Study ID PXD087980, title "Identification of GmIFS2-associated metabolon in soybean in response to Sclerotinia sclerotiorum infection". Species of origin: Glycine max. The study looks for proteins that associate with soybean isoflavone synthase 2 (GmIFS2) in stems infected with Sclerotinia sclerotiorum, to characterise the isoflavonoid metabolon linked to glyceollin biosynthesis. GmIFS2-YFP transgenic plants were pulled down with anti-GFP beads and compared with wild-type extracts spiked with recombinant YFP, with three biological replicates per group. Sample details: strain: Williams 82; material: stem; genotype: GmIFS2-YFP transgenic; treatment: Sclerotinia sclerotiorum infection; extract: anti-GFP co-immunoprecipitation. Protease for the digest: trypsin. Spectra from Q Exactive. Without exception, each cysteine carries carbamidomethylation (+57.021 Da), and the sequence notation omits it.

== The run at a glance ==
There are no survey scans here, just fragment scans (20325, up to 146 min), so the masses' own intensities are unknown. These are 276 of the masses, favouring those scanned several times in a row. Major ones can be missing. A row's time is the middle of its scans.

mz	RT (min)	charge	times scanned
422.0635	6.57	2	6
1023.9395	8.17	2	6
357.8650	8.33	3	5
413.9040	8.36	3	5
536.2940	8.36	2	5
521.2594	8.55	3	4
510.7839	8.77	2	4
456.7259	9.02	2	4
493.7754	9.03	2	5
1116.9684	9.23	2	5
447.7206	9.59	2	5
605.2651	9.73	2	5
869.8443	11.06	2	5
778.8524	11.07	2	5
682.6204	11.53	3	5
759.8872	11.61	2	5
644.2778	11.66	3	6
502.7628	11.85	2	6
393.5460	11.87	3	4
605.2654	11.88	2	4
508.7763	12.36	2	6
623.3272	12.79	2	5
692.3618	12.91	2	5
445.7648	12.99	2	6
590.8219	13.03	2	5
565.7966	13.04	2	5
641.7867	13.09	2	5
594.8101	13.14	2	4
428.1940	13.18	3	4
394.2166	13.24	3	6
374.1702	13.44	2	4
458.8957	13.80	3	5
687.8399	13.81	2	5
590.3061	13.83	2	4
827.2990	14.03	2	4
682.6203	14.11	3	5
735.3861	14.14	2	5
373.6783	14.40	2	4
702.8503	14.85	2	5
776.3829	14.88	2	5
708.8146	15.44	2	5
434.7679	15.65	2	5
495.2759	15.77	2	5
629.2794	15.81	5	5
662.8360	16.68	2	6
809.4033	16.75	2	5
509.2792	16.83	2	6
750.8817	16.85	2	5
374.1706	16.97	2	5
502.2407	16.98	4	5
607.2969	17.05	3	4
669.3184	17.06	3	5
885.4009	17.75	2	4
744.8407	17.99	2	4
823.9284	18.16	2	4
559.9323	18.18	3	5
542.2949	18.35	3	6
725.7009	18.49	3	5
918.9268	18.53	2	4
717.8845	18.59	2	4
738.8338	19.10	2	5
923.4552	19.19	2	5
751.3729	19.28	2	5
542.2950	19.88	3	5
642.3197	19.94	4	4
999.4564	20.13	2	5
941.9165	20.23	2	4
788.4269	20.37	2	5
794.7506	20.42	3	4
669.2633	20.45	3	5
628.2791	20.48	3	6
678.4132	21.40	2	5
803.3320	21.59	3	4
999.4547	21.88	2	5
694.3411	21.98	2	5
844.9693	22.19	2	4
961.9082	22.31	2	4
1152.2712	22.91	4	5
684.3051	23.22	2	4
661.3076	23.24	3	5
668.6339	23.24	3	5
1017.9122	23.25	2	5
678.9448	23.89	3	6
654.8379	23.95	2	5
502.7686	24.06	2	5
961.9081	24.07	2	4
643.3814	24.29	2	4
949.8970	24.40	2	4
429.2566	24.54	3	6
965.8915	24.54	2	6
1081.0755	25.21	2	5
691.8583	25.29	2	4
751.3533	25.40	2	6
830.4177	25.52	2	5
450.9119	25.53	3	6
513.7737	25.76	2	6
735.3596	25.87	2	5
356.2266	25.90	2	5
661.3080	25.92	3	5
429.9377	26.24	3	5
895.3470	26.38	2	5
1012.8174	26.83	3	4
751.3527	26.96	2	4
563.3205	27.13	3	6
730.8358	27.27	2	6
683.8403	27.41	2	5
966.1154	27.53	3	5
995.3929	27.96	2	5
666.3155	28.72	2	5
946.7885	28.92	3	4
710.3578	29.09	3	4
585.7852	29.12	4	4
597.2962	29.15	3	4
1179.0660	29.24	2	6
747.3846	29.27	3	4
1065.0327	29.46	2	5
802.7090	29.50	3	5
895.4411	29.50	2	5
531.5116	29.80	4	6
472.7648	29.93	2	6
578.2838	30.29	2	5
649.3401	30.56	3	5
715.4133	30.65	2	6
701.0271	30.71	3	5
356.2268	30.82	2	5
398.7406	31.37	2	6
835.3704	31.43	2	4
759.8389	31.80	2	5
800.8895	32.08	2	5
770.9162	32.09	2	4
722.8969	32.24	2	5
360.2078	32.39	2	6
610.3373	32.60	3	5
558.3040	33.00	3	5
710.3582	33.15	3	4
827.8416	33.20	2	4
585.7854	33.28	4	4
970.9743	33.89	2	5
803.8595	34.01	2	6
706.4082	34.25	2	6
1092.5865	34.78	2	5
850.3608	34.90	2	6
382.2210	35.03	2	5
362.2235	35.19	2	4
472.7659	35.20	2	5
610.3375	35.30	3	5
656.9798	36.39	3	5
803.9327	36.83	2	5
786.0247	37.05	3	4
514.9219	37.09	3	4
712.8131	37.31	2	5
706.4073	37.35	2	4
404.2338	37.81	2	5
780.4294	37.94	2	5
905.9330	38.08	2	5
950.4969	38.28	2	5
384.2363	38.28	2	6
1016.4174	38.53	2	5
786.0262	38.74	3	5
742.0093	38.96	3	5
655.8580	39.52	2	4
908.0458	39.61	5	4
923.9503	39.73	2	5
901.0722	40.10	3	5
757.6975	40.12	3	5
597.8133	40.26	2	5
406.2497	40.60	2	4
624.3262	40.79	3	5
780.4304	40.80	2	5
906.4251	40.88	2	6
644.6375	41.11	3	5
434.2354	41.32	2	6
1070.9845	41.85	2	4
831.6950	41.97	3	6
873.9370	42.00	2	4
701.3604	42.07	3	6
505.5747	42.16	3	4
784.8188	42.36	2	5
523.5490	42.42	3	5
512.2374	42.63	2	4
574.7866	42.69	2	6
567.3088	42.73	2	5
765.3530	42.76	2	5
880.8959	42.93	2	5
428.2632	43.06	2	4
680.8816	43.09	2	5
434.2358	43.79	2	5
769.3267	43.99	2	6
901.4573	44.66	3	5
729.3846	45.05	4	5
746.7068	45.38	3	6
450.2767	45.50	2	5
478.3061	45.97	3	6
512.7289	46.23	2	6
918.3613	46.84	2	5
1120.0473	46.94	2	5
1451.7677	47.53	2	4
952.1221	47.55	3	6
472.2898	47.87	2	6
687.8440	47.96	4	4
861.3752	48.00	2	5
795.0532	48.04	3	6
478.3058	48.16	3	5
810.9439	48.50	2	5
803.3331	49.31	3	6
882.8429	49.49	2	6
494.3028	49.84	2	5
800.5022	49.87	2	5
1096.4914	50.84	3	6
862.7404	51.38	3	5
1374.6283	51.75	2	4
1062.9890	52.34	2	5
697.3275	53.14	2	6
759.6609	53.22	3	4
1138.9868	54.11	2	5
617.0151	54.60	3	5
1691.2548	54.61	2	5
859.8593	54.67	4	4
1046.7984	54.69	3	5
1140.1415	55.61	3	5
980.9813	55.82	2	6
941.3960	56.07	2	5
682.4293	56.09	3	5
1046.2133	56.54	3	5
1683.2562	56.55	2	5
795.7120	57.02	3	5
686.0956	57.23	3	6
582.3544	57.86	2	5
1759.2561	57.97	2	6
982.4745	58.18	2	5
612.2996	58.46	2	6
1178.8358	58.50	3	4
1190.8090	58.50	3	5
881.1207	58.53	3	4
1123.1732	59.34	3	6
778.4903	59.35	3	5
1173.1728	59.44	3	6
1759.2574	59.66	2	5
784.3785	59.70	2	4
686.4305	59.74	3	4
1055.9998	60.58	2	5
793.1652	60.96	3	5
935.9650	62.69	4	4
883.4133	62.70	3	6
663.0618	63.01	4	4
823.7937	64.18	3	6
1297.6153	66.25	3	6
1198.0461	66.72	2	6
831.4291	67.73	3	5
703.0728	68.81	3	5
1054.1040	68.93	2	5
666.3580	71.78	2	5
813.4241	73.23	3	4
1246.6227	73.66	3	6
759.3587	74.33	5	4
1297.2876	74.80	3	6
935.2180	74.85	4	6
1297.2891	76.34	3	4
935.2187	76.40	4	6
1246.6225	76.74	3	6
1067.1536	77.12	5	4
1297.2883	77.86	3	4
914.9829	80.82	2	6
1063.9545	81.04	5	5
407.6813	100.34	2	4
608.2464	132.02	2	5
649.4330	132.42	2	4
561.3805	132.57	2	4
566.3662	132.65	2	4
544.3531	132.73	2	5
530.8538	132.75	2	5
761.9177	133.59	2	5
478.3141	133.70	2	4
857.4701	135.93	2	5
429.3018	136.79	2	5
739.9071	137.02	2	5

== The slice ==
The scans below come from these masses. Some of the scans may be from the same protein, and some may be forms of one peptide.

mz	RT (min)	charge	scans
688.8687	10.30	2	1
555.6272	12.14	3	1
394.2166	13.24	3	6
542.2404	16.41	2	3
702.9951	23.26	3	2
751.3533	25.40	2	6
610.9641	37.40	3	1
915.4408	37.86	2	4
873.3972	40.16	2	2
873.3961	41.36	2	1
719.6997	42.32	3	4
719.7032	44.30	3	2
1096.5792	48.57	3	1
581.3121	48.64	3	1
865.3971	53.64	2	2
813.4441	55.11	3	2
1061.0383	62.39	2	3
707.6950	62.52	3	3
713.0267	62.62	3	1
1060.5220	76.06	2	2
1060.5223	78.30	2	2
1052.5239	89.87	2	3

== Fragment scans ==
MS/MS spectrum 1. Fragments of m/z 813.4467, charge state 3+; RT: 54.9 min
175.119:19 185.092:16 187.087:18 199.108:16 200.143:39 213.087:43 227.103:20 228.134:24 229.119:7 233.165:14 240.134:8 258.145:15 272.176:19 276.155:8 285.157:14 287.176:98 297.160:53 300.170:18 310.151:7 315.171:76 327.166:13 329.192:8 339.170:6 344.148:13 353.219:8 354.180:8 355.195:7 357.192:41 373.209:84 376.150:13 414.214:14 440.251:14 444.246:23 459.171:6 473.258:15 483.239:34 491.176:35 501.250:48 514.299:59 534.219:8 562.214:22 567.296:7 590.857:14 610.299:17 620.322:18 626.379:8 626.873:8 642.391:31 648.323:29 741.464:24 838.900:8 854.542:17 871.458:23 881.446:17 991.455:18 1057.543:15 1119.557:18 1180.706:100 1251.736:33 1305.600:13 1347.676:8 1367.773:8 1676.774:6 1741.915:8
Annotation: [(175.119, "y1+"), (327.166, "internal-PTQ"), (357.192, "b3+"), (376.150, "internal-PDY"), (414.214, "internal-WLN"), (440.251, "internal-PTQL"), (491.176, "internal-PDYD"), (514.299, "y4+"), (562.214, "internal-PDYDA"), (567.296, "b5-NH3+"), (590.857, "y10++"), (626.379, "y11++"), (642.391, "y5+"), (741.464, "y6+"), (854.542, "y7+"), (871.458, "y15++"), (1180.706, "y10+"), (1251.736, "y11+"), (1741.915, "y15+")]
Peptide: GLWLNIPDYDAPTQLVKPLER, highly likely, 90%

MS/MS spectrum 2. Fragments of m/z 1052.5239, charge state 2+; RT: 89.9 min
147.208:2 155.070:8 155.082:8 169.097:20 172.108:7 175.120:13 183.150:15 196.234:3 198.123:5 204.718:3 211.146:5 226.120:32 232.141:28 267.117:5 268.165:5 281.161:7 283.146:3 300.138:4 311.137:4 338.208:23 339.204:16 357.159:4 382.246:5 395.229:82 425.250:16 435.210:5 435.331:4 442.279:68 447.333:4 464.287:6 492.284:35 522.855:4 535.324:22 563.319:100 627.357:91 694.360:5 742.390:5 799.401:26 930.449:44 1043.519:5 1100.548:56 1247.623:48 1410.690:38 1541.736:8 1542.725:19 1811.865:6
Annotation: [(155.082, "internal-GP"), (169.097, "internal-PA"), (175.120, "y1+"), (183.150, "internal-PI-CO"), (198.123, "internal-QP-CO"), (211.146, "internal-PI"), (226.120, "internal-QP"), (232.141, "y2+"), (268.165, "internal-IGP"), (300.138, "internal-PAM"), (338.208, "b3+"), (339.204, "internal-QPI"), (357.159, "internal-GPAM"), (395.229, "b4+"), (425.250, "y4-NH3+"), (442.279, "y4+"), (464.287, "a5+"), (492.284, "b5+"), (535.324, "a6+"), (563.319, "b6+"), (627.357, "y6+"), (694.360, "b7+"), (742.390, "y7+"), (799.401, "y8+"), (930.449, "y9+"), (1043.519, "y10+"), (1100.548, "y11+"), (1247.623, "y12+"), (1410.690, "y13+"), (1541.736, "y14+")]
Peptide: (-17.03)-QLIGPAMYFGLMGDGQPIGR, almost certain, 99%

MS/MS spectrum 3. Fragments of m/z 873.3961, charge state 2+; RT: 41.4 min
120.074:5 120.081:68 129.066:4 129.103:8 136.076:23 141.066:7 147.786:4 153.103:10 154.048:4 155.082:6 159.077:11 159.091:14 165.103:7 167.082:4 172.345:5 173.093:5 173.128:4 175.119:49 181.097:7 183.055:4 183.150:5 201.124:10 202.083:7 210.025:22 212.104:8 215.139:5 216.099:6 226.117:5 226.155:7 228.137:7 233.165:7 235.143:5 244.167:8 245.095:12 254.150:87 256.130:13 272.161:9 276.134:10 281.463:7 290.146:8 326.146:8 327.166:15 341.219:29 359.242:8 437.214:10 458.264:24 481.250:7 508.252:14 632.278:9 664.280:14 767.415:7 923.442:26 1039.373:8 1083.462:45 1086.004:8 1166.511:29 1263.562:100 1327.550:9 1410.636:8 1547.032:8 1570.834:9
Annotation: [(120.081, "imm. F"), (141.066, "b2-H2O+"), (159.077, "b2+"), (175.119, "y1+"), (215.139, "internal-TL"), (244.167, "a3+"), (245.095, "internal-PM(+15.99)"), (254.150, "b3-H2O+"), (272.161, "b3+"), (290.146, "y2+"), (437.214, "y3+"), (508.252, "y4+"), (664.280, "y11++"), (923.442, "y8+"), (1083.462, "y9+"), (1166.511, "y10-CH4SO+"), (1263.562, "y11-CH4SO+"), (1327.550, "y11+"), (1410.636, "y12-CH4SO+")]
Peptide: GTLFPM(+15.99)CGMNLAFDR, almost certain, 99%

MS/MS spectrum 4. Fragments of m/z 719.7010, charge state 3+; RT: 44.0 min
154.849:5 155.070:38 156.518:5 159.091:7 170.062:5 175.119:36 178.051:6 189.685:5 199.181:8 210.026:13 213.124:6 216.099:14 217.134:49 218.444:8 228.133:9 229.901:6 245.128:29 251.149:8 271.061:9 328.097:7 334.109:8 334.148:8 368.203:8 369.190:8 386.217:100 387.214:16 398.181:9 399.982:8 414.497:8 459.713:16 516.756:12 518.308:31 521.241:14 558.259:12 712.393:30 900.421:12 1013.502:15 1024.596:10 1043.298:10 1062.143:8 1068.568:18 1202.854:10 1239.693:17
Annotation: [(175.119, "y1+"), (217.134, "a2+"), (228.133, "internal-VQ"), (245.128, "b2+"), (251.149, "internal-HL"), (368.203, "y3-H2O+"), (369.190, "y3-NH3+"), (386.217, "y3+"), (398.181, "internal-PYH"), (459.713, "b7++"), (521.241, "b4+"), (558.259, "y5+"), (900.421, "y8+"), (1013.502, "y9+")]
Peptide: PFFEPYHLIIVQDGDPNR, highly likely, 90%

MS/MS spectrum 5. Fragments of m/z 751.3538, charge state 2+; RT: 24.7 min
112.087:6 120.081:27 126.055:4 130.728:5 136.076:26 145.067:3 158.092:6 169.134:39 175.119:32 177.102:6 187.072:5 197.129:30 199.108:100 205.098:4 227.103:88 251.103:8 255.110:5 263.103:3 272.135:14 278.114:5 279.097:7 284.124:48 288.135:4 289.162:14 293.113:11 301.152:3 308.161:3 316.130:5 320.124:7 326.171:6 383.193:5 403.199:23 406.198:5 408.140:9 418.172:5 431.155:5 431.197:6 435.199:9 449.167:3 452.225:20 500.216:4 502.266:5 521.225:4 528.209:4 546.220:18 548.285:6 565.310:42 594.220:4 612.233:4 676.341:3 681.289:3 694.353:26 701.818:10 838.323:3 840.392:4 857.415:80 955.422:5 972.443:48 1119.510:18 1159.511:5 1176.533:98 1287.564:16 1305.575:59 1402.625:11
Annotation: [(112.087, "imm. R-NH3"), (120.081, "imm. F"), (136.076, "imm. Y"), (158.092, "y1-NH3+"), (169.134, "a2+"), (175.119, "y1+"), (177.102, "internal-GF-CO"), (187.072, "internal-EG"), (197.129, "b2+"), (199.108, "internal-PE-CO"), (205.098, "internal-GF"), (227.103, "internal-PE"), (251.103, "internal-DY-CO"), (263.103, "internal-FD"), (272.135, "y2-NH3+"), (278.114, "internal-YN"), (279.097, "internal-DY"), (284.124, "internal-PEG"), (289.162, "y2+"), (293.113, "internal-YE"), (308.161, "b3-H2O+"), (320.124, "internal-GFD"), (326.171, "b3+"), (383.193, "b4+"), (406.198, "internal-YEL"), (408.140, "internal-DYE"), (435.199, "y3-NH3+"), (449.167, "internal-EGFD"), (452.225, "y3+"), (521.225, "internal-DYEL"), (546.220, "internal-PEGFD"), (548.285, "y4-NH3+"), (565.310, "y4+"), (676.341, "y5-H2O+"), (694.353, "y5+"), (701.818, "y11++"), (840.392, "y6-NH3+"), (857.415, "y6+"), (955.422, "y7-NH3+"), (972.443, "y7+"), (1119.510, "y8+"), (1159.511, "y9-NH3+"), (1176.533, "y9+"), (1287.564, "y10-H2O+"), (1305.575, "y10+"), (1402.625, "y11+")]
Peptide: VPEGFDYELYNR, almost certain, 99%

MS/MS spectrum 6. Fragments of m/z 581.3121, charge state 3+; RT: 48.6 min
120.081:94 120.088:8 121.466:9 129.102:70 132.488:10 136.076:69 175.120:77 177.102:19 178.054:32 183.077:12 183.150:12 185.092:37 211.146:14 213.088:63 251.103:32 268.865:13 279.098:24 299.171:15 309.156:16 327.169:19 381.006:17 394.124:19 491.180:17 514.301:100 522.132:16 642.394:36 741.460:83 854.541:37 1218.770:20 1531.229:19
Relative to scan 1, the neutral mass is about 696.40 Da lighter. Shared peaks include that scan's y1+, y4+, y5+, y6+ and y7+.
Annotation: [(136.076, "imm. Y"), (175.120, "y1+"), (183.150, "internal-PL-CO"), (185.092, "a2+"), (211.146, "internal-PL"), (213.088, "b2+"), (251.103, "internal-DY-CO"), (279.098, "internal-DY"), (309.156, "internal-PTQ-H2O"), (327.169, "internal-PTQ"), (394.124, "internal-DYD"), (491.180, "b4+"), (514.301, "y4+"), (642.394, "y5+"), (741.460, "y6+"), (854.541, "y7+")]
Peptide: PDYDAPTQLVKPLER, almost certain, 99%

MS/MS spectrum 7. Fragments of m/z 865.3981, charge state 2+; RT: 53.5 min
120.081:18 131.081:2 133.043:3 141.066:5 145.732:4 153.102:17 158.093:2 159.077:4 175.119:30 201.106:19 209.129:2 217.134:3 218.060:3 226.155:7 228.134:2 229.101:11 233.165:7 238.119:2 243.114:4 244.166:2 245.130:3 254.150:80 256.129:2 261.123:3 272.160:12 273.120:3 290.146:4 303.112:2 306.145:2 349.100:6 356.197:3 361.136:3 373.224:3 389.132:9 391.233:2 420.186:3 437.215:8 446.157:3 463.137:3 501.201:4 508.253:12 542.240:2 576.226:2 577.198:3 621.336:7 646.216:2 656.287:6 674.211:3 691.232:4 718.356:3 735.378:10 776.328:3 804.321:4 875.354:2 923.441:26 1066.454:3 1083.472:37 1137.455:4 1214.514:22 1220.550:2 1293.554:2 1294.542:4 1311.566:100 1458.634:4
Compared with scan 3, this peptide measures about 16.00 Da lighter. The peaks in common include scan 3's b2+, b3+, y1+, y2+, y3+, y4+, y8+ and y9+. Moved by the same mass, divided by the ion's charge: that scan's y11+ to 1311.566, y11++ to 656.287.
Annotation: [(120.081, "imm. F"), (131.081, "a2+"), (133.043, "imm. C(cam)"), (141.066, "b2-H2O+"), (158.093, "y1-NH3+"), (159.077, "b2+"), (175.119, "y1+"), (201.106, "internal-PM-CO"), (217.134, "internal-FP-CO"), (218.060, "internal-CG"), (228.134, "internal-NL"), (229.101, "internal-PM"), (244.166, "a3+"), (245.130, "internal-FP"), (254.150, "b3-H2O+"), (272.160, "b3+"), (273.120, "y2-NH3+"), (290.146, "y2+"), (303.112, "internal-GMN"), (349.100, "internal-MCG"), (389.132, "internal-PMC"), (420.186, "y3-NH3+"), (437.215, "y3+"), (508.253, "y4+"), (542.240, "y9++"), (577.198, "internal-PMCGM"), (621.336, "y5+"), (656.287, "y11++"), (691.232, "internal-PMCGMN"), (718.356, "y6-NH3+"), (735.378, "y6+"), (923.441, "y8+"), (1066.454, "y9-NH3+"), (1083.472, "y9+"), (1214.514, "y10+"), (1294.542, "y11-NH3+"), (1311.566, "y11+"), (1458.634, "y12+")]
Peptide: GTLFPMCGMNLAFDR, almost certain, 99%

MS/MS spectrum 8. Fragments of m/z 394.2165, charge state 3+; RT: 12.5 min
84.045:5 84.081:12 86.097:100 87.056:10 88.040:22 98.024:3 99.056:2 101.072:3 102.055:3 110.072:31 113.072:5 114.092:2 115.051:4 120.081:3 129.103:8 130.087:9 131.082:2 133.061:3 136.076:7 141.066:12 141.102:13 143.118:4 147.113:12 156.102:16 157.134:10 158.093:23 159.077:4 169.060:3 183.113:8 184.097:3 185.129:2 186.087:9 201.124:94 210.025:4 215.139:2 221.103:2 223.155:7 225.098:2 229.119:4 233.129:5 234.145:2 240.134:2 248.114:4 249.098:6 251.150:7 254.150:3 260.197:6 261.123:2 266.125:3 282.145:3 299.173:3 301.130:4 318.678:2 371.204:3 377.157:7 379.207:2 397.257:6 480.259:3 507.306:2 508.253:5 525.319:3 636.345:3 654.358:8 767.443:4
Annotation: [(84.045, "imm. E-H2O"), (84.081, "imm. K-NH3"), (86.097, "imm. L/I"), (87.056, "imm. N"), (88.040, "a1+"), (101.072, "imm. Q"), (102.055, "imm. E"), (110.072, "imm. H"), (129.103, "y1-H2O+"), (130.087, "y1-NH3+"), (147.113, "y1+"), (157.134, "internal-AL-CO"), (158.093, "internal-NA-CO"), (185.129, "internal-AL"), (186.087, "internal-NA"), (201.124, "a2+"), (223.155, "internal-HI-CO"), (229.119, "b2+"), (251.150, "internal-HI"), (260.197, "y2+"), (266.125, "internal-QH"), (299.173, "internal-INA"), (318.678, "y5-H2O++"), (379.207, "internal-QHI"), (397.257, "y3+"), (507.306, "y4-H2O+"), (508.253, "internal-LEQH"), (525.319, "y4+"), (636.345, "y5-H2O+"), (654.358, "y5+"), (767.443, "y6+")]
Peptide: DINALEQHIK, almost certain, 99%

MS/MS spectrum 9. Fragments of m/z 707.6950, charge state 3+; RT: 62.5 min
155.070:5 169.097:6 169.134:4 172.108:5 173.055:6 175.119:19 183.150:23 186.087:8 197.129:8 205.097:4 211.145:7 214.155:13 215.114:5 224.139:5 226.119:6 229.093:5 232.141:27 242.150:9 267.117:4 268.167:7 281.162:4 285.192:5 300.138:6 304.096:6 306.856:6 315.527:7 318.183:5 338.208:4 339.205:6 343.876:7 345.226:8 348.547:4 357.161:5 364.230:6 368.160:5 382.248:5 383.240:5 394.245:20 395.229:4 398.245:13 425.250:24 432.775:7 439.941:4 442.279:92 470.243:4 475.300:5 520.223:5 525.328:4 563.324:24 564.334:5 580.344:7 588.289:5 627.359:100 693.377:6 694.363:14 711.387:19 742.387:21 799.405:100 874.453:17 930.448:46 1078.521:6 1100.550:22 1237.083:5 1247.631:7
Relative to scan 2, the neutral mass is about 17.03 Da heavier. The peaks in common include scan 2's y2+, y4+, y6+, y7+, y8+, y9+, y11+ and y12+. Moved by the same mass: that scan's b6+ to 580.344, b7+ to 711.387.
Annotation: [(169.097, "internal-PA"), (173.055, "internal-GD"), (175.119, "y1+"), (183.150, "internal-PI-CO"), (186.087, "internal-GQ"), (205.097, "internal-FG"), (211.145, "internal-PI"), (214.155, "a2+"), (215.114, "y2-NH3+"), (224.139, "b2-H2O+"), (226.119, "internal-QP"), (232.141, "y2+"), (242.150, "b2+"), (268.167, "internal-IGP"), (300.138, "internal-PAM"), (304.096, "internal-MGD"), (318.183, "internal-FGL"), (338.208, "b3-NH3+"), (339.205, "internal-QPI"), (345.226, "y3+"), (357.161, "internal-GPAM"), (368.160, "internal-YFG"), (394.245, "b4-H2O+"), (395.229, "b4-NH3+"), (425.250, "y4-NH3+"), (442.279, "y4+"), (563.324, "b6-NH3+"), (580.344, "b6+"), (627.359, "y6+"), (693.377, "b7-H2O+"), (694.363, "b7-NH3+"), (711.387, "b7+"), (742.387, "y7+"), (799.405, "y8+"), (874.453, "b8+"), (930.448, "y9+"), (1100.550, "y11+"), (1247.631, "y12+")]
Peptide: QLIGPAMYFGLMGDGQPIGR, almost certain, 99%

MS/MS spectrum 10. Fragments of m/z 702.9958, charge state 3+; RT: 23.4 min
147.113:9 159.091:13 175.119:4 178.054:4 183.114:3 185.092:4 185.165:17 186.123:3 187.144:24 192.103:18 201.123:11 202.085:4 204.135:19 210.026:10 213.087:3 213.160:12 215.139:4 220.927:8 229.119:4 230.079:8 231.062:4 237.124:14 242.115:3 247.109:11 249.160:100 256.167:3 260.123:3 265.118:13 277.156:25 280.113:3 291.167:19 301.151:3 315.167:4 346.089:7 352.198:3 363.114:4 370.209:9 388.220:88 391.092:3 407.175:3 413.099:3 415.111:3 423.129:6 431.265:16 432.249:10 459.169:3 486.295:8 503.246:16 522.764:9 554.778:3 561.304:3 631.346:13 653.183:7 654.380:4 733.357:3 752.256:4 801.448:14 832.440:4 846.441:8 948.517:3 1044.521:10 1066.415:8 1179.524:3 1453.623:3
Annotation: [(147.113, "y1+"), (185.092, "internal-PS"), (186.123, "y2-H2O+"), (187.144, "internal-TI-CO"), (201.123, "internal-ID-CO"), (204.135, "y2+"), (213.087, "internal-DP"), (215.139, "internal-TI"), (229.119, "internal-ID"), (231.062, "internal-DD"), (237.124, "internal-YT-CO"), (242.115, "internal-PSG"), (247.109, "internal-YT-H2O"), (249.160, "a2+"), (265.118, "internal-YT"), (277.156, "b2+"), (291.167, "y3+"), (315.167, "internal-AKD"), (346.089, "internal-DDD"), (370.209, "y4-H2O+"), (388.220, "y4+"), (391.092, "internal-DDC"), (407.175, "internal-CFV"), (503.246, "y5+"), (554.778, "y10++"), (631.346, "y6+"), (801.448, "y8+"), (948.517, "y9+"), (1453.623, "y13+")]
Peptide: YIYTIDDDCFVAKDPSGK, almost certain, 99%

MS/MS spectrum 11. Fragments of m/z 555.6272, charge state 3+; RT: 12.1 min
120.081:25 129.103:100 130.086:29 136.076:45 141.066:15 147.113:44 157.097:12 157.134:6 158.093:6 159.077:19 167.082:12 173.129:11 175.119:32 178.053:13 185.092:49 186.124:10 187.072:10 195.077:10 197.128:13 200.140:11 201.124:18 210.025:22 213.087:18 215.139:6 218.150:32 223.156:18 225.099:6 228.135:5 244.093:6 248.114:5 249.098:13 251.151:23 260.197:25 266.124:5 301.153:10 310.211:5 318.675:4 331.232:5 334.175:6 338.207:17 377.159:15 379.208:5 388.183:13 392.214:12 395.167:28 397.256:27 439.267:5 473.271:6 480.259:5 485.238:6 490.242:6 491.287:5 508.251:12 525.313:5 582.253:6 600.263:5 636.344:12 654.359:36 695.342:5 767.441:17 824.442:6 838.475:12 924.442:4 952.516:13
Compared with scan 8, the neutral mass is about 484.23 Da heavier. Shared peaks include scan 8's y1+, y2+, y3+, y4+, y5+ and y6+.
Annotation: [(129.103, "y1-H2O+"), (130.086, "y1-NH3+"), (147.113, "y1+"), (185.092, "a2+"), (195.077, "b2-H2O+"), (213.087, "b2+"), (260.197, "y2+"), (301.153, "internal-GKD"), (318.675, "y5-H2O++"), (377.159, "internal-EQH-H2O"), (379.208, "internal-QHI"), (388.183, "internal-SGKD"), (395.167, "internal-EQH"), (397.256, "y3+"), (485.238, "b5+"), (508.251, "internal-LEQH"), (525.313, "y4+"), (582.253, "b6-H2O+"), (600.263, "b6+"), (636.344, "y5-H2O+"), (654.359, "y5+"), (695.342, "b7-H2O+"), (767.441, "y6+"), (838.475, "y7+"), (952.516, "y8+")]
Peptide: DPSGKDINALEQHIK, almost certain, 99%

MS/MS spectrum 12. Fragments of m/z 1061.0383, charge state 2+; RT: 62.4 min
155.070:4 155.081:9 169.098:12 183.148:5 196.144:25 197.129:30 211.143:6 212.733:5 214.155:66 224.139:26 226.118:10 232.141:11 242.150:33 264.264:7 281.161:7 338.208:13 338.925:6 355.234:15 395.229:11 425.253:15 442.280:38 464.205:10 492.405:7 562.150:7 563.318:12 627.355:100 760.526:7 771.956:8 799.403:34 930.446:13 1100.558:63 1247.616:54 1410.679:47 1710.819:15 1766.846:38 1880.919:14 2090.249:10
The same neutral mass as scan 9, at another charge and at about the same time. The peaks in common include that scan's b2+, y2+, y4+, y6+, y8+, y9+, y11+ and y12+.
Annotation: [(155.081, "internal-GP"), (169.098, "internal-PA"), (183.148, "internal-PI-CO"), (211.143, "internal-PI"), (214.155, "a2+"), (224.139, "b2-H2O+"), (226.118, "internal-QP"), (232.141, "y2+"), (242.150, "b2+"), (338.208, "b3-NH3+"), (355.234, "b3+"), (395.229, "b4-NH3+"), (425.253, "y4-NH3+"), (442.280, "y4+"), (563.318, "b6-NH3+"), (627.355, "y6+"), (799.403, "y8+"), (930.446, "y9+"), (1100.558, "y11+"), (1247.616, "y12+"), (1410.679, "y13+"), (1766.846, "y17+")]
Peptide: QLIGPAMYFGLMGDGQPIGR, almost certain, 99%

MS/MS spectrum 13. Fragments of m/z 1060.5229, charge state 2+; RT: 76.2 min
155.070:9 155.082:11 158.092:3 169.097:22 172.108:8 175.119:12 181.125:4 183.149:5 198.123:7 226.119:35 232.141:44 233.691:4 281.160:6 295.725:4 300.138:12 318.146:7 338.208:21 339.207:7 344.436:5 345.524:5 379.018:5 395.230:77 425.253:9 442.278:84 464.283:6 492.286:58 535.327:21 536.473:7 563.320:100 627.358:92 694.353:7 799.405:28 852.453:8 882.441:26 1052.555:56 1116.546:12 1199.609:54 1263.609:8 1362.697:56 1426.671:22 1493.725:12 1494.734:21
Compared with scan 2, the neutral mass is about 16.00 Da heavier. The peaks in common include that scan's b5+, b6+, b7+, y1+, y2+, y4+, y6+ and y8+. Shifted by that mass: that scan's y11+ to 1116.546, y12+ to 1263.609, y13+ to 1426.671.
Annotation: [(155.082, "internal-GP"), (158.092, "y1-NH3+"), (169.097, "internal-PA"), (175.119, "y1+"), (198.123, "internal-QP-CO"), (226.119, "internal-QP"), (232.141, "y2+"), (300.138, "internal-PAM"), (318.146, "internal-GLM(+15.99)"), (338.208, "b3+"), (395.230, "b4+"), (425.253, "y4-NH3+"), (442.278, "y4+"), (464.283, "a5+"), (492.286, "b5+"), (535.327, "a6+"), (563.320, "b6+"), (627.358, "y6+"), (694.353, "b7+"), (799.405, "y8+"), (882.441, "y9-CH4SO+"), (1052.555, "y11-CH4SO+"), (1116.546, "y11+"), (1263.609, "y12+"), (1426.671, "y13+"), (1493.725, "y14-CH4SO+"), (1494.734, "y14-CH4SO+ isotope")]
Peptide: (-17.03)-QLIGPAMYFGLM(+15.99)GDGQPIGR, almost certain, 99%

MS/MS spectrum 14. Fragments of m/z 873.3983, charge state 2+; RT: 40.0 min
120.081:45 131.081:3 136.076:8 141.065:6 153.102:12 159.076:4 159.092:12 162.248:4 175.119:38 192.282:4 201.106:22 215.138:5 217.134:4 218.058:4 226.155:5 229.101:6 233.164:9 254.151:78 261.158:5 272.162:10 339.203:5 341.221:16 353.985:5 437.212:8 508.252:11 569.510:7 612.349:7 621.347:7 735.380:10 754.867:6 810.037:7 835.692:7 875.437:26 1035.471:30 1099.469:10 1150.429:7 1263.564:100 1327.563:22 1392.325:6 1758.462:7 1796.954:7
The same precursor as scan 3. A modification may sit on another residue here, which would move the fragments between the two sites. Recurring here: scan 3's b2+, b3+, y1+, y3+, y4+ and y11+.
Annotation: [(120.081, "imm. F"), (131.081, "a2+"), (141.065, "b2-H2O+"), (159.076, "b2+"), (175.119, "y1+"), (201.106, "internal-PM-CO"), (215.138, "internal-TL"), (218.058, "internal-CG"), (229.101, "internal-PM"), (254.151, "b3-H2O+"), (272.162, "b3+"), (437.212, "y3+"), (508.252, "y4+"), (735.380, "y6+"), (875.437, "y8-CH4SO+"), (1035.471, "y9-CH4SO+"), (1099.469, "y9+"), (1263.564, "y11-CH4SO+"), (1327.563, "y11+")]
Peptide: GTLFPMCGM(+15.99)NLAFDR, highly likely, 95%

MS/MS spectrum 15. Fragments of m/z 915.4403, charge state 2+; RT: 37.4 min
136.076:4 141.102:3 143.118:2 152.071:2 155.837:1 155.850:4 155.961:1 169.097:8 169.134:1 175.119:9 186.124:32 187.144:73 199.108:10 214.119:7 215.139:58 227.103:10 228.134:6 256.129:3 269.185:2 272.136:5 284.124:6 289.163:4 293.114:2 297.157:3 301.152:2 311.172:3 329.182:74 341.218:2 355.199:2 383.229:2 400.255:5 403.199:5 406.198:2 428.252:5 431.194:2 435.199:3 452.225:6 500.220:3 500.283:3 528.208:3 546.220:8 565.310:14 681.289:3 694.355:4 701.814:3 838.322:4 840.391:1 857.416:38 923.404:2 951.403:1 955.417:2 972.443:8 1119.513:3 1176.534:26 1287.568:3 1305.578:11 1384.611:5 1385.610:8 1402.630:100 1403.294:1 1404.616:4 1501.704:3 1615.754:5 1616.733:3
Compared with scan 5, the neutral mass is about 328.17 Da heavier. Recurring here: that scan's y5+, y6+, y7+, y8+, y9+, y10+, y11+ and y11++.
Annotation: [(136.076, "imm. Y"), (175.119, "y1+"), (186.124, "internal-NV-CO"), (187.144, "a2+"), (199.108, "internal-PE-CO"), (214.119, "internal-NV"), (215.139, "b2+"), (227.103, "internal-PE"), (228.134, "internal-IN"), (272.136, "y2-NH3+"), (284.124, "internal-PEG"), (289.163, "y2+"), (293.114, "internal-YE"), (311.172, "b3-H2O+"), (329.182, "b3+"), (400.255, "a4+"), (406.198, "internal-YEL"), (428.252, "b4+"), (431.194, "internal-PEGF"), (435.199, "y3-NH3+"), (452.225, "y3+"), (546.220, "internal-PEGFD"), (565.310, "y4+"), (694.355, "y5+"), (701.814, "y11++"), (840.391, "y6-NH3+"), (857.416, "y6+"), (955.417, "y7-NH3+"), (972.443, "y7+"), (1119.513, "y8+"), (1176.534, "y9+"), (1287.568, "y10-H2O+"), (1305.578, "y10+"), (1384.611, "y11-H2O+"), (1385.610, "y11-NH3+"), (1402.630, "y11+"), (1501.704, "y12+"), (1615.754, "y13+")]
Peptide: TINVPEGFDYELYNR, almost certain, 99%

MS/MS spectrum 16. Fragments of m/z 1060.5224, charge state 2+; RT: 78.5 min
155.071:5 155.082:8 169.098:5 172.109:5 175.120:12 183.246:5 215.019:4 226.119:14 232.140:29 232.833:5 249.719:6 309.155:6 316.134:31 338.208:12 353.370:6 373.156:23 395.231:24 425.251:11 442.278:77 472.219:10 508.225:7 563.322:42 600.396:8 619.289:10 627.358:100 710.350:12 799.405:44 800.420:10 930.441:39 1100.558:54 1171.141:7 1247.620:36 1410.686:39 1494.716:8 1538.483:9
The same precursor as scan 13, but 2 min later. A modification may sit on another residue here, which would move the fragments between the two sites. Recurring here: scan 13's b3+, b4+, b6+, y1+, y2+, y4+, y6+ and y8+.
Annotation: [(155.082, "internal-GP"), (169.098, "internal-PA"), (175.120, "y1+"), (226.119, "internal-QP"), (232.140, "y2+"), (316.134, "internal-PAM(+15.99)"), (338.208, "b3+"), (373.156, "internal-GPAM(+15.99)"), (395.231, "b4+"), (425.251, "y4-NH3+"), (442.278, "y4+"), (563.322, "b6+"), (627.358, "y6+"), (710.350, "b7+"), (799.405, "y8+"), (930.441, "y9+"), (1100.558, "y11+"), (1247.620, "y12+"), (1410.686, "y13+")]
Peptide: (-17.03)-QLIGPAM(+15.99)YFGLMGDGQPIGR, almost certain, 99%

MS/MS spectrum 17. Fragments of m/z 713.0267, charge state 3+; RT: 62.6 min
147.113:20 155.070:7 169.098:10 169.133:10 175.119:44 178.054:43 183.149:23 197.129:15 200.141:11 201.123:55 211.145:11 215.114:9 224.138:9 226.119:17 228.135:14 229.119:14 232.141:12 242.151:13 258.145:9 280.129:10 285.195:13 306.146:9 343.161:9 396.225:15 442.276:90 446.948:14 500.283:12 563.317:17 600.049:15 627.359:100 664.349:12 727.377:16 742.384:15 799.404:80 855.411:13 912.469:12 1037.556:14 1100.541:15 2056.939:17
Relative to scan 9, this peptide measures about 16.00 Da heavier. Shared peaks include scan 9's b2+, y1+, y2+, y4+, y6+, y7+, y8+ and y11+. Shifted by that mass: scan 9's b7+ to 727.377.
Annotation: [(169.098, "internal-PA"), (175.119, "y1+"), (183.149, "internal-PI-CO"), (211.145, "internal-PI"), (215.114, "y2-NH3+"), (224.138, "b2-H2O+"), (226.119, "internal-QP"), (232.141, "y2+"), (242.151, "b2+"), (396.225, "internal-GQPI"), (442.276, "y4+"), (563.317, "b6-NH3+"), (627.359, "y6+"), (727.377, "b7+"), (742.384, "y7+"), (799.404, "y8+"), (1100.541, "y11+")]
Peptide: QLIGPAM(+15.99)YFGLMGDGQPIGR, highly likely, 85%

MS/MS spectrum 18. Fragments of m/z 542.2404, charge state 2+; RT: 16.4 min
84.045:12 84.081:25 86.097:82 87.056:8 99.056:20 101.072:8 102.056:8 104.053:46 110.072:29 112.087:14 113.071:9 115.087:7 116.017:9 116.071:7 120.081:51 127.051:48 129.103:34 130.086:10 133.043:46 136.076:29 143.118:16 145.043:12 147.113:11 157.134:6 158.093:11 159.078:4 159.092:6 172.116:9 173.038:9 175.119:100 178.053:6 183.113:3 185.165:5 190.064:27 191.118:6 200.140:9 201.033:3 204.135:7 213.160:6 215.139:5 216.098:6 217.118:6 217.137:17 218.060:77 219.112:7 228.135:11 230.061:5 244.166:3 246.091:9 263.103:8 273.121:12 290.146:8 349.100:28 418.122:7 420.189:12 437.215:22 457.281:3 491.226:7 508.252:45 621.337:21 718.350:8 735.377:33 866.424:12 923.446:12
Against scan 7, the neutral mass is about 646.32 Da lighter. The peaks in common include that scan's y1+, y2+, y3+, y4+, y5+, y6+ and y8+.
Annotation: [(86.097, "imm. L/I"), (87.056, "imm. N"), (104.053, "imm. M"), (112.087, "imm. R-NH3"), (120.081, "imm. F"), (133.043, "a1+"), (158.093, "y1-NH3+"), (175.119, "y1+"), (190.064, "a2+"), (191.118, "internal-AF-CO"), (200.140, "internal-NL-CO"), (218.060, "b2+"), (219.112, "internal-AF"), (228.135, "internal-NL"), (246.091, "internal-MN"), (263.103, "internal-FD"), (273.121, "y2-NH3+"), (290.146, "y2+"), (349.100, "b3+"), (420.189, "y3-NH3+"), (437.215, "y3+"), (491.226, "y4-NH3+"), (508.252, "y4+"), (621.337, "y5+"), (718.350, "y6-NH3+"), (735.377, "y6+"), (866.424, "y7+"), (923.446, "y8+")]
Peptide: CGMNLAFDR, almost certain, 99%

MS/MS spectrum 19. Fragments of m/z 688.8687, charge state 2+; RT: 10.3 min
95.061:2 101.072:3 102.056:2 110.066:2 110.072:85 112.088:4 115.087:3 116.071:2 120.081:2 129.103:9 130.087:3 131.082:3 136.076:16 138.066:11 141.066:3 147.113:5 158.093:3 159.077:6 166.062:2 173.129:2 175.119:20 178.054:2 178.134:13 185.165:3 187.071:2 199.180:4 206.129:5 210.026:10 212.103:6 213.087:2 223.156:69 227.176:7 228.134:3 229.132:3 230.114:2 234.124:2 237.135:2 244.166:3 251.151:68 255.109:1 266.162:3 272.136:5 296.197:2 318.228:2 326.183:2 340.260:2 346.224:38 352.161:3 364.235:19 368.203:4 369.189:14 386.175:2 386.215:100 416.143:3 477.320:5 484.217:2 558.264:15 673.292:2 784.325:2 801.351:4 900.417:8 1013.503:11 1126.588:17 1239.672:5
Against scan 4, this peptide measures about 780.36 Da lighter. Shared peaks include that scan's y1+, y3+, y5+, y8+ and y9+.
Annotation: [(101.072, "imm. Q"), (110.072, "imm. H"), (112.088, "imm. R-NH3"), (158.093, "y1-NH3+"), (175.119, "y1+"), (199.180, "internal-LI-CO"), (212.103, "internal-PN"), (213.087, "internal-DP"), (223.156, "a2+"), (227.176, "internal-LI"), (228.134, "internal-VQ"), (251.151, "b2+"), (272.136, "y2-NH3+"), (340.260, "internal-LII"), (346.224, "b3-H2O+"), (364.235, "b3+"), (368.203, "y3-H2O+"), (369.189, "y3-NH3+"), (386.215, "y3+"), (416.143, "internal-QDGD"), (477.320, "b4+"), (484.217, "y4-NH3+"), (558.264, "y5+"), (673.292, "y6+"), (784.325, "y7-NH3+"), (801.351, "y7+"), (900.417, "y8+"), (1013.503, "y9+"), (1126.588, "y10+"), (1239.672, "y11+")]
Peptide: HLIIVQDGDPNR, almost certain, 99%

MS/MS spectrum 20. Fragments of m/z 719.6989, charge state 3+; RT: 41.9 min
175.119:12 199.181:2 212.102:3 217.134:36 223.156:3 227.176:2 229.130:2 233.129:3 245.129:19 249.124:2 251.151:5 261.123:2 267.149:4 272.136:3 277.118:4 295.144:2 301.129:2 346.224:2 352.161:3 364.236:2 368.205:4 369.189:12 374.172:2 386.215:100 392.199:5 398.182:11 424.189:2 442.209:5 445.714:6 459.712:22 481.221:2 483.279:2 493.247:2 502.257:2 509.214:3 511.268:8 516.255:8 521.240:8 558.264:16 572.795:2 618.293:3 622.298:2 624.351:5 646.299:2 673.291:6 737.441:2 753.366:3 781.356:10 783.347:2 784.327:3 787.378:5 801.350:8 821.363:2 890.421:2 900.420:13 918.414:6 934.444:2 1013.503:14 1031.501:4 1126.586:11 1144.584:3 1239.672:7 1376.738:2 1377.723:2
Same precursor as scan 4, but 2 min earlier. Recurring here: scan 4's b2+, b4+, b7++, y1+, y3+, y5+, y8+ and y9+.
Annotation: [(175.119, "y1+"), (199.181, "internal-LI-CO"), (212.102, "internal-PN"), (217.134, "a2+"), (223.156, "internal-HL-CO"), (227.176, "internal-LI"), (233.129, "internal-PY-CO"), (245.129, "b2+"), (249.124, "internal-FE-CO"), (251.151, "internal-HL"), (261.123, "internal-PY"), (267.149, "internal-FF-CO"), (272.136, "y2-NH3+"), (277.118, "internal-FE"), (295.144, "internal-FF"), (301.129, "internal-YH"), (364.236, "internal-HLI"), (368.205, "y3-H2O+"), (369.189, "y3-NH3+"), (374.172, "internal-FEP"), (386.215, "y3+"), (392.199, "b3+"), (398.182, "internal-PYH"), (424.189, "internal-FFE"), (459.712, "b7++"), (493.247, "a4+"), (511.268, "internal-PYHL"), (516.255, "b8++"), (521.240, "b4+"), (558.264, "y5+"), (572.795, "b9++"), (618.293, "b5+"), (624.351, "internal-PYHLI"), (673.291, "y6+"), (753.366, "a6+"), (781.356, "b6+"), (784.327, "y7-NH3+"), (801.350, "y7+"), (890.421, "a7+"), (900.420, "y8+"), (918.414, "b7+"), (1013.503, "y9+"), (1031.501, "b8+"), (1126.586, "y10+"), (1144.584, "b9+"), (1239.672, "y11+"), (1376.738, "y12+")]
Peptide: PFFEPYHLIIVQDGDPNR, almost certain, 99%

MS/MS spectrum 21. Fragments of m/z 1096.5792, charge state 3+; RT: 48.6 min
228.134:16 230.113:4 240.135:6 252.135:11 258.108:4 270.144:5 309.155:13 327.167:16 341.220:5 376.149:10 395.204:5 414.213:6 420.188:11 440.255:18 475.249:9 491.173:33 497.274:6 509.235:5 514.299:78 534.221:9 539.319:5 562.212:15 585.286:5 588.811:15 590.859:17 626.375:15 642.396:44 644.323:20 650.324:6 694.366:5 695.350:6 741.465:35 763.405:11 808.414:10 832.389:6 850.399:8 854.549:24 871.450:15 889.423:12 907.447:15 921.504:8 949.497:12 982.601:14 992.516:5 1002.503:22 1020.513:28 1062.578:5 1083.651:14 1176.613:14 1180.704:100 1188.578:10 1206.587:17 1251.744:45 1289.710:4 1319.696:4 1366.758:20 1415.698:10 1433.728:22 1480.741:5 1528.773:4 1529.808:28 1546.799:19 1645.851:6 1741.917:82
Compared with scan 1, the neutral mass is about 849.40 Da heavier. Shared peaks include scan 1's y6+, y7+, y10+, y10++, y11+, y11++, y15+ and y15++. Moved by the same mass: scan 1's b3+ to 1206.587 (b12+ here).
Annotation: [(228.134, "internal-LN"), (230.113, "a3+"), (252.135, "internal-APT-H2O"), (258.108, "b3+"), (270.144, "internal-APT"), (309.155, "internal-PTQ-H2O"), (327.167, "internal-PTQ"), (341.220, "internal-LNI"), (376.149, "internal-PDY"), (395.204, "internal-AVSH"), (414.213, "internal-WLN"), (497.274, "y4-NH3+"), (509.235, "b6-H2O+"), (514.299, "y4+"), (539.319, "internal-PTQLV"), (562.212, "internal-PDYDA"), (590.859, "y10++"), (626.375, "y11++"), (642.396, "y5+"), (741.465, "y6+"), (832.389, "b9-H2O+"), (850.399, "b9+"), (854.549, "y7+"), (871.450, "y15++"), (889.423, "b10-H2O+"), (982.601, "y8+"), (992.516, "a11+"), (1002.503, "b11-H2O+"), (1020.513, "b11+"), (1083.651, "y9+"), (1180.704, "y10+"), (1188.578, "b12-H2O+"), (1206.587, "b12+"), (1251.744, "y11+"), (1319.696, "b13+"), (1366.758, "y12+"), (1415.698, "b14-H2O+"), (1433.728, "b14+"), (1528.773, "b15-H2O+"), (1529.808, "y13+"), (1546.799, "b15+"), (1741.917, "y15+")]
Peptide: EGAPTAVSHGLWLNIPDYDAPTQLVKPLER, highly likely, 95%

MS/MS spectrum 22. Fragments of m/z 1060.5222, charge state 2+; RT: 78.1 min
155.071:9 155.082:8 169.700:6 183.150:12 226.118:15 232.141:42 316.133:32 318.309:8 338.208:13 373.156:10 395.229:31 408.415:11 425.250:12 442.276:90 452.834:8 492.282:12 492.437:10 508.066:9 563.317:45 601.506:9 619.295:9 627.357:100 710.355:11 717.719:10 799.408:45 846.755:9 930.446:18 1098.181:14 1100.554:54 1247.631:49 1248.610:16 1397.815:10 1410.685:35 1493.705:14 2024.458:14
The same precursor as scan 16 and at about the same time. Shared peaks include scan 16's y2+, y4+, y6+, y8+, y9+, y11+, y12+ and y13+.
Annotation: [(155.082, "internal-GP"), (226.118, "internal-QP"), (232.141, "y2+"), (316.133, "internal-PAM(+15.99)"), (338.208, "b3+"), (373.156, "internal-GPAM(+15.99)"), (395.229, "b4+"), (425.250, "y4-NH3+"), (442.276, "y4+"), (492.282, "b5+"), (563.317, "b6+"), (627.357, "y6+"), (710.355, "b7+"), (799.408, "y8+"), (930.446, "y9+"), (1100.554, "y11+"), (1247.631, "y12+"), (1410.685, "y13+")]
Peptide: (-17.03)-QLIGPAM(+15.99)YFGLMGDGQPIGR, almost certain, 99%

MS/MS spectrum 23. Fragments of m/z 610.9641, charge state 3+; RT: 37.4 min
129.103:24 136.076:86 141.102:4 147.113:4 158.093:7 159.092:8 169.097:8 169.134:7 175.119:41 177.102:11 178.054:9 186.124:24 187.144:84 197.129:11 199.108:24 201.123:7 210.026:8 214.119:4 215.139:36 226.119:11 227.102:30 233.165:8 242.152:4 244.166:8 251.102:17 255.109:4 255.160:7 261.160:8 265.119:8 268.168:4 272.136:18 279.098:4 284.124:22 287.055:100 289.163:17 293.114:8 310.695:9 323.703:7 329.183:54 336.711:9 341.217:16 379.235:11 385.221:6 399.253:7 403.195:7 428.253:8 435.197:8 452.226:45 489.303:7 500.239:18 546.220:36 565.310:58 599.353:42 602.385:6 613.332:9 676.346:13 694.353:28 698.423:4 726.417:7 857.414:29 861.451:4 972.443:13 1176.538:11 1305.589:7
Annotation: [(136.076, "imm. Y"), (158.093, "y1-NH3+"), (175.119, "y1+"), (186.124, "internal-NV-CO"), (187.144, "a2+"), (197.129, "b2-H2O+"), (199.108, "internal-PE-CO"), (214.119, "internal-NV"), (215.139, "b2+"), (227.102, "internal-PE"), (251.102, "internal-DY-CO"), (265.119, "internal-YE-CO"), (272.136, "y2-NH3+"), (279.098, "internal-DY"), (284.124, "internal-PEG"), (289.163, "y2+"), (293.114, "internal-YE"), (329.183, "b3+"), (428.253, "b4+"), (435.197, "y3-NH3+"), (452.226, "y3+"), (546.220, "internal-PEGFD"), (565.310, "y4+"), (676.346, "y5-H2O+"), (694.353, "y5+"), (857.414, "y6+"), (972.443, "y7+"), (1176.538, "y9+"), (1305.589, "y10+")]
Peptide: TINVPEGFDYELYNR picked at isotope +1, almost certain, 99%

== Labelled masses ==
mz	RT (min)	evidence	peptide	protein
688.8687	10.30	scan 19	HLIIVQDGDPNR	UDP-arabinopyranose mutase (I1J637)
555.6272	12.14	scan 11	DPSGKDINALEQHIK	UDP-arabinopyranose mutase (I1J637)
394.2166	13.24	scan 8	DINALEQHIK	UDP-arabinopyranose mutase (I1J637)
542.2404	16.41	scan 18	CGMNLAFDR	UDP-arabinopyranose mutase (I1J637)
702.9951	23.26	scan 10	YIYTIDDDCFVAKDPSGK	UDP-arabinopyranose mutase (I1J637)
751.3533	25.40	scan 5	VPEGFDYELYNR	UDP-arabinopyranose mutase (I1J637)
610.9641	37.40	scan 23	TINVPEGFDYELYNR picked at isotope +1	UDP-arabinopyranose mutase (I1J637)
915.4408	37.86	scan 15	TINVPEGFDYELYNR	UDP-arabinopyranose mutase (I1J637)
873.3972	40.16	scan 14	GTLFPMCGM(+15.99)NLAFDR	UDP-arabinopyranose mutase (I1J637)
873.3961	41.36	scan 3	GTLFPM(+15.99)CGMNLAFDR	UDP-arabinopyranose mutase (I1J637)
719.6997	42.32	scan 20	PFFEPYHLIIVQDGDPNR	UDP-arabinopyranose mutase (I1J637)
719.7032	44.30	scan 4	PFFEPYHLIIVQDGDPNR	UDP-arabinopyranose mutase (I1J637)
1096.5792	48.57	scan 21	EGAPTAVSHGLWLNIPDYDAPTQLVKPLER	UDP-arabinopyranose mutase (I1J637)
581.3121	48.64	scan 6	PDYDAPTQLVKPLER	UDP-arabinopyranose mutase (I1J637)
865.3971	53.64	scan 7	GTLFPMCGMNLAFDR	UDP-arabinopyranose mutase (I1J637)
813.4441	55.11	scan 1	GLWLNIPDYDAPTQLVKPLER	UDP-arabinopyranose mutase (I1J637)
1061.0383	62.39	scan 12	QLIGPAMYFGLMGDGQPIGR	UDP-arabinopyranose mutase (I1J637)
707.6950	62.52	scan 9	QLIGPAMYFGLMGDGQPIGR	UDP-arabinopyranose mutase (I1J637)
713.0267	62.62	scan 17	QLIGPAM(+15.99)YFGLMGDGQPIGR	UDP-arabinopyranose mutase (I1J637)
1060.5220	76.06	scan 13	(-17.03)-QLIGPAMYFGLM(+15.99)GDGQPIGR	UDP-arabinopyranose mutase (I1J637)
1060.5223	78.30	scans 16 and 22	(-17.03)-QLIGPAM(+15.99)YFGLMGDGQPIGR	UDP-arabinopyranose mutase (I1J637)
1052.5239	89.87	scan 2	(-17.03)-QLIGPAMYFGLMGDGQPIGR	UDP-arabinopyranose mutase (I1J637)

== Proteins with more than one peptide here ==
- Scans 1, 2, 3, 4, 5, 6, 7, 8, 9, 10, 11, 12, 13, 14, 15, 16, 17, 18, 19, 20, 21, 22 and 23: 13 peptides of UDP-arabinopyranose mutase (LOC100788017, I1J637). These scans cover residues 37-69, 102-129, 163-192 and 206-240 of its 368 residues.